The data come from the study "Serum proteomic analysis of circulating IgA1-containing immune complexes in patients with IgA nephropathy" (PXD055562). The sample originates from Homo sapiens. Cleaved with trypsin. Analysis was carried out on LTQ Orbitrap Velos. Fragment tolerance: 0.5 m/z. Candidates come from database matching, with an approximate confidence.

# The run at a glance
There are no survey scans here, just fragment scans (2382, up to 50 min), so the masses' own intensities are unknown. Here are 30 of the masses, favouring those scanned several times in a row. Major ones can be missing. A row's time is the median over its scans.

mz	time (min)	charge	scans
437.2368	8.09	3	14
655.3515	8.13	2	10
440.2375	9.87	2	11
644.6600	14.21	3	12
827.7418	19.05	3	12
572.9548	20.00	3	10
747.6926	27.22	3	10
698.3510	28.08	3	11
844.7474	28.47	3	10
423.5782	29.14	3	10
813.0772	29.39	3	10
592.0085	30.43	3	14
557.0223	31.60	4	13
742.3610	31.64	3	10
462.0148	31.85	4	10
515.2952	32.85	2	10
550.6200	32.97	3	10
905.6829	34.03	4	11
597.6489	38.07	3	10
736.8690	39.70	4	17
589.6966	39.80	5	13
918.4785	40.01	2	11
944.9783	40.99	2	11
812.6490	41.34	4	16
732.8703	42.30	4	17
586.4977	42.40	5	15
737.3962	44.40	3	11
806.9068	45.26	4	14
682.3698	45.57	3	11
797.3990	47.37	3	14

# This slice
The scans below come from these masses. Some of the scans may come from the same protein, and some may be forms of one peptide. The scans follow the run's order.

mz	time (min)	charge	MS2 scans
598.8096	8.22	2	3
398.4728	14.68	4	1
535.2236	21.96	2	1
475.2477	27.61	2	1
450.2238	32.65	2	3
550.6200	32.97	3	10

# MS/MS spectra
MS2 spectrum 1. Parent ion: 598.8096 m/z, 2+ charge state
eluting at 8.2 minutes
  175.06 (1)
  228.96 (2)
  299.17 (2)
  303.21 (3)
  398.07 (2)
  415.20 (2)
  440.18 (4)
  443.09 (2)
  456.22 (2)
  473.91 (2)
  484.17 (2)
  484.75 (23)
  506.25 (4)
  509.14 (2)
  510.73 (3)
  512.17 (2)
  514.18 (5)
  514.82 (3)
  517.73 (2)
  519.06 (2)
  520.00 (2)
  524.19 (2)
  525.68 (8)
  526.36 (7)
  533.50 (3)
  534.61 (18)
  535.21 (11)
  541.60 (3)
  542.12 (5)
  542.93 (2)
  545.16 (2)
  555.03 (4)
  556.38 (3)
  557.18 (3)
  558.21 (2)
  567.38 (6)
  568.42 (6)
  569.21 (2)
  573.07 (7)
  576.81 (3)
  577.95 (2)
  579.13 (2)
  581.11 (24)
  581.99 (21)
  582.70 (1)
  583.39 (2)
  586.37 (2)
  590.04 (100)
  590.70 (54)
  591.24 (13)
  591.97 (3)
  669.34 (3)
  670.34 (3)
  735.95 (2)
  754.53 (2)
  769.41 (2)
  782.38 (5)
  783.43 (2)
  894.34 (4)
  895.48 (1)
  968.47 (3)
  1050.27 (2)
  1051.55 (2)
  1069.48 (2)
Peptide candidates:
1) NNGEITQHRK (prob. 0.99)
Ion assignments:
- y2, 303.21
- y3, 440.18
- y8^2, 484.75
- parent-H2O^2, 590.04
- parent-NH3^2, 590.70
- y5, 669.34
- y6, 782.38
- y6 13C, 783.43
- b8, 894.34
- b8 13C, 895.48
- y8, 968.47

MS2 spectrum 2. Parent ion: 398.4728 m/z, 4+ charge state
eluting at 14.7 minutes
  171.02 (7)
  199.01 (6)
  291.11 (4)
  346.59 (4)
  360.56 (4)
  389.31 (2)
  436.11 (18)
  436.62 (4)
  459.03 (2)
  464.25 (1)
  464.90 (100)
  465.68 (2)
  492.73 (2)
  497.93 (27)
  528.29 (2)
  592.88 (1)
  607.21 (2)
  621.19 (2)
Peptide candidates:
1) VVAHEALPNRVTER (prob. 0.90)
Ion assignments:
- a2, 171.02
- b2, 199.01
- b7^2, 360.56
- b4-H2O, 389.31
- y7^2, 436.11
- y12^3, 464.90
- y13^3, 497.93

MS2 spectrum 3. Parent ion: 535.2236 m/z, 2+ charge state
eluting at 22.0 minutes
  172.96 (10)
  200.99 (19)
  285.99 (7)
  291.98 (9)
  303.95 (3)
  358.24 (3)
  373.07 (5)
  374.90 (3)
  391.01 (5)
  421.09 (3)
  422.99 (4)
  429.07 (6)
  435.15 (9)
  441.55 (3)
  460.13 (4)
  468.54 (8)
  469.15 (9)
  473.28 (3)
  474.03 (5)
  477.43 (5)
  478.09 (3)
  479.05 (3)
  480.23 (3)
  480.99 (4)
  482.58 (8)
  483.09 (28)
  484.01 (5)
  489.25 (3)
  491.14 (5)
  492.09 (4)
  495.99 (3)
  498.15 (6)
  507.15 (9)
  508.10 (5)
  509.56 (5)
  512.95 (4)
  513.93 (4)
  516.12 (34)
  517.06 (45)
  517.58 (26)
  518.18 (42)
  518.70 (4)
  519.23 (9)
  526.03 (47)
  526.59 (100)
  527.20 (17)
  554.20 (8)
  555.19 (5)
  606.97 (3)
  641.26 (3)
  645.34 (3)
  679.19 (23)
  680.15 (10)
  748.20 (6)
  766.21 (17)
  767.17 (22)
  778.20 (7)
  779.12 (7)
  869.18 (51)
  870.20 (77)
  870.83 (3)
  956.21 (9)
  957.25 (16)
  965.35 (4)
Peptide candidates:
1) LSCSYSHWS (prob. 0.99)
Ion assignments:
- a2, 172.96
- b2, 200.99
- b3-H2O, 285.99
- y2, 291.98
- b3, 303.95
- b4-H2O, 373.07
- b4, 391.01
- y3, 429.07
- y7^2, 435.15
- b8^2, 482.58
- y4-H2O, 498.15
- y4, 516.12
- parent-H2O^2, 526.59
- b5, 554.20
- b6, 641.26
- y5, 679.19
- y5 13C, 680.15
- y6-H2O, 748.20
- y6, 766.21
- b7, 778.20
- y7, 869.18
- y8, 956.21

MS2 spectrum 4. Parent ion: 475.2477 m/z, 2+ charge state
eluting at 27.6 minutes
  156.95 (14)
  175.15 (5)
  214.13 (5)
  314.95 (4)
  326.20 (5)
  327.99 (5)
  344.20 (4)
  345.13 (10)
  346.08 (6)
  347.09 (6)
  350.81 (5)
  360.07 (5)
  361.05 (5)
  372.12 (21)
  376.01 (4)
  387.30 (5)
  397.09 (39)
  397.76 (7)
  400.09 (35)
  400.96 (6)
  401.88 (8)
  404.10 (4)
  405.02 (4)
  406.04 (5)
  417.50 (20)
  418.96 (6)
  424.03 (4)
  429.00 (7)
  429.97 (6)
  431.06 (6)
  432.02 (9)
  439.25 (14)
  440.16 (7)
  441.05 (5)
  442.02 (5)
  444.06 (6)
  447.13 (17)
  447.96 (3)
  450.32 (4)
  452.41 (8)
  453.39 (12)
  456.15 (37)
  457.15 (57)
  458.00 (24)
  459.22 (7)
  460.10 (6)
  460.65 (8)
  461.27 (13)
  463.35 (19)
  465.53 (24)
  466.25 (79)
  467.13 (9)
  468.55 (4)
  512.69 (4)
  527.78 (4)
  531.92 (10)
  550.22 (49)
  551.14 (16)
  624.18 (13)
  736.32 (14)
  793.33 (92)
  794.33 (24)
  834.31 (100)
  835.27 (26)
Peptide candidates:
1) GVGWSHPLP (prob. 0.99)
Ion assignments:
- b2, 156.95
- b3, 214.13
- y3, 326.20
- a4, 372.12
- y7^2, 397.09
- b4, 400.09
- b4 13C, 400.96
- y8^2, 447.13
- y4, 463.35
- parent-H2O^2, 466.25
- y5, 550.22
- y5 13C, 551.14
- b6, 624.18
- y6, 736.32
- y7, 793.33
- y7 13C, 794.33
- b8, 834.31
- b8 13C, 835.27

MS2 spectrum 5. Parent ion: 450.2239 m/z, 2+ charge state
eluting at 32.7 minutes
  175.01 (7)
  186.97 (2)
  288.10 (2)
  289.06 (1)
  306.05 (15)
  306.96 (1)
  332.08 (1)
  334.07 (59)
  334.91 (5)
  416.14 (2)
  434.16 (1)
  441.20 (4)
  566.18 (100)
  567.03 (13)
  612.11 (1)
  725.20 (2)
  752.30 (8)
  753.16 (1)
Peptide candidates:
1) FEGMFIR (prob. 0.75)
Ion assignments:
- y1, 175.01
- y2, 288.10
- a3, 306.05
- b3, 334.07
- parent-H2O^2, 441.20
- y4, 566.18
- y4 13C, 567.03
- b5, 612.11
- b6, 725.20
- y6, 752.30
- y6 13C, 753.16

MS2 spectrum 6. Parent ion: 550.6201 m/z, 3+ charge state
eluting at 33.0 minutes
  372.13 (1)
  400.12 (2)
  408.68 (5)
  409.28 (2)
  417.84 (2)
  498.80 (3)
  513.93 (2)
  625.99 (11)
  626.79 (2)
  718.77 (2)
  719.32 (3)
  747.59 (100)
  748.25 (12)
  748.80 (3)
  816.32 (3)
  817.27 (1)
Peptide candidates:
1) GVGWSHPLPQCEIVK (prob. 0.90)
Ion assignments:
- b4, 400.12
- y13^3, 498.80
- y11^2, 625.99
- y12^2, 718.77
- y6, 719.32
- y13^2, 747.59

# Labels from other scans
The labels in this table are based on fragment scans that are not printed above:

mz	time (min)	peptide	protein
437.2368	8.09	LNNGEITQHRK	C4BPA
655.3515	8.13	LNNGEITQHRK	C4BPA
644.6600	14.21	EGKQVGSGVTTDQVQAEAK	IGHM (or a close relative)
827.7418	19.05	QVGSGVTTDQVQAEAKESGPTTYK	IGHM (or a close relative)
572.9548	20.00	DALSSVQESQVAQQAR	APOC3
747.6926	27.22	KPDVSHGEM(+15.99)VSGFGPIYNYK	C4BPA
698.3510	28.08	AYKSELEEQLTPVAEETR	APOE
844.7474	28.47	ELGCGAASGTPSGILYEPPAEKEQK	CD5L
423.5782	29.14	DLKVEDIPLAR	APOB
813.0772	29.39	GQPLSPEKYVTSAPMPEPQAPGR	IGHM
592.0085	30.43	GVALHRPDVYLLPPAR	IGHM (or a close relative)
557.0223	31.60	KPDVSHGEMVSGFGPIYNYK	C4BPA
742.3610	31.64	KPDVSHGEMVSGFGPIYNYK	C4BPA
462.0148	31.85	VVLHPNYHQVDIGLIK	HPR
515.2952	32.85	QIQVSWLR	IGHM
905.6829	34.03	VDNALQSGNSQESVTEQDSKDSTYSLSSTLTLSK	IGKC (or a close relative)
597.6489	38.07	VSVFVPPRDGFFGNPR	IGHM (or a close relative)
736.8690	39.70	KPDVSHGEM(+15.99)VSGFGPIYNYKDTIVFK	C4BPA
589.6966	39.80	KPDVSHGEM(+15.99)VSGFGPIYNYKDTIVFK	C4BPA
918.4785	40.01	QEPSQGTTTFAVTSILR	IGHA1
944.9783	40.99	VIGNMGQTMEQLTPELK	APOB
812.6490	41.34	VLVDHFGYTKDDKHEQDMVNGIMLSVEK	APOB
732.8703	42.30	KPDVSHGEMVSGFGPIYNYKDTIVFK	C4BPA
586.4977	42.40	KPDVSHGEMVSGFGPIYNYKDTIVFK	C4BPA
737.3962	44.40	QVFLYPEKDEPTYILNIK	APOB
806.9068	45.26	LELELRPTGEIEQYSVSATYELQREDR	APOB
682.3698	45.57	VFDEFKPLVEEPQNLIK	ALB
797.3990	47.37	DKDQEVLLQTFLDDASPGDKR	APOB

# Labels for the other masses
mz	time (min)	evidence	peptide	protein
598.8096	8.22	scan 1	NNGEITQHRK	C4BPA
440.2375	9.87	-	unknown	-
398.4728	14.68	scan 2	VVAHEALPNRVTER	IGHM (or a close relative)
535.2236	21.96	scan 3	LSCSYSHWS	C4BPA
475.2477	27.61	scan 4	GVGWSHPLP	C4BPA
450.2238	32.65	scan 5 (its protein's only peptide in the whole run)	FEGMFIR (uncertain)	RANBP2, if the peptide is right (rests on one peptide)
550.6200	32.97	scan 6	GVGWSHPLPQCEIVK	C4BPA

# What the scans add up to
- Scans 1, 3, 4 and 6: 4 peptides of C4b-binding protein alpha chain (C4BPA, P04003). These scans cover residues 160-174, 371-380 and 466-474 of its 597 residues.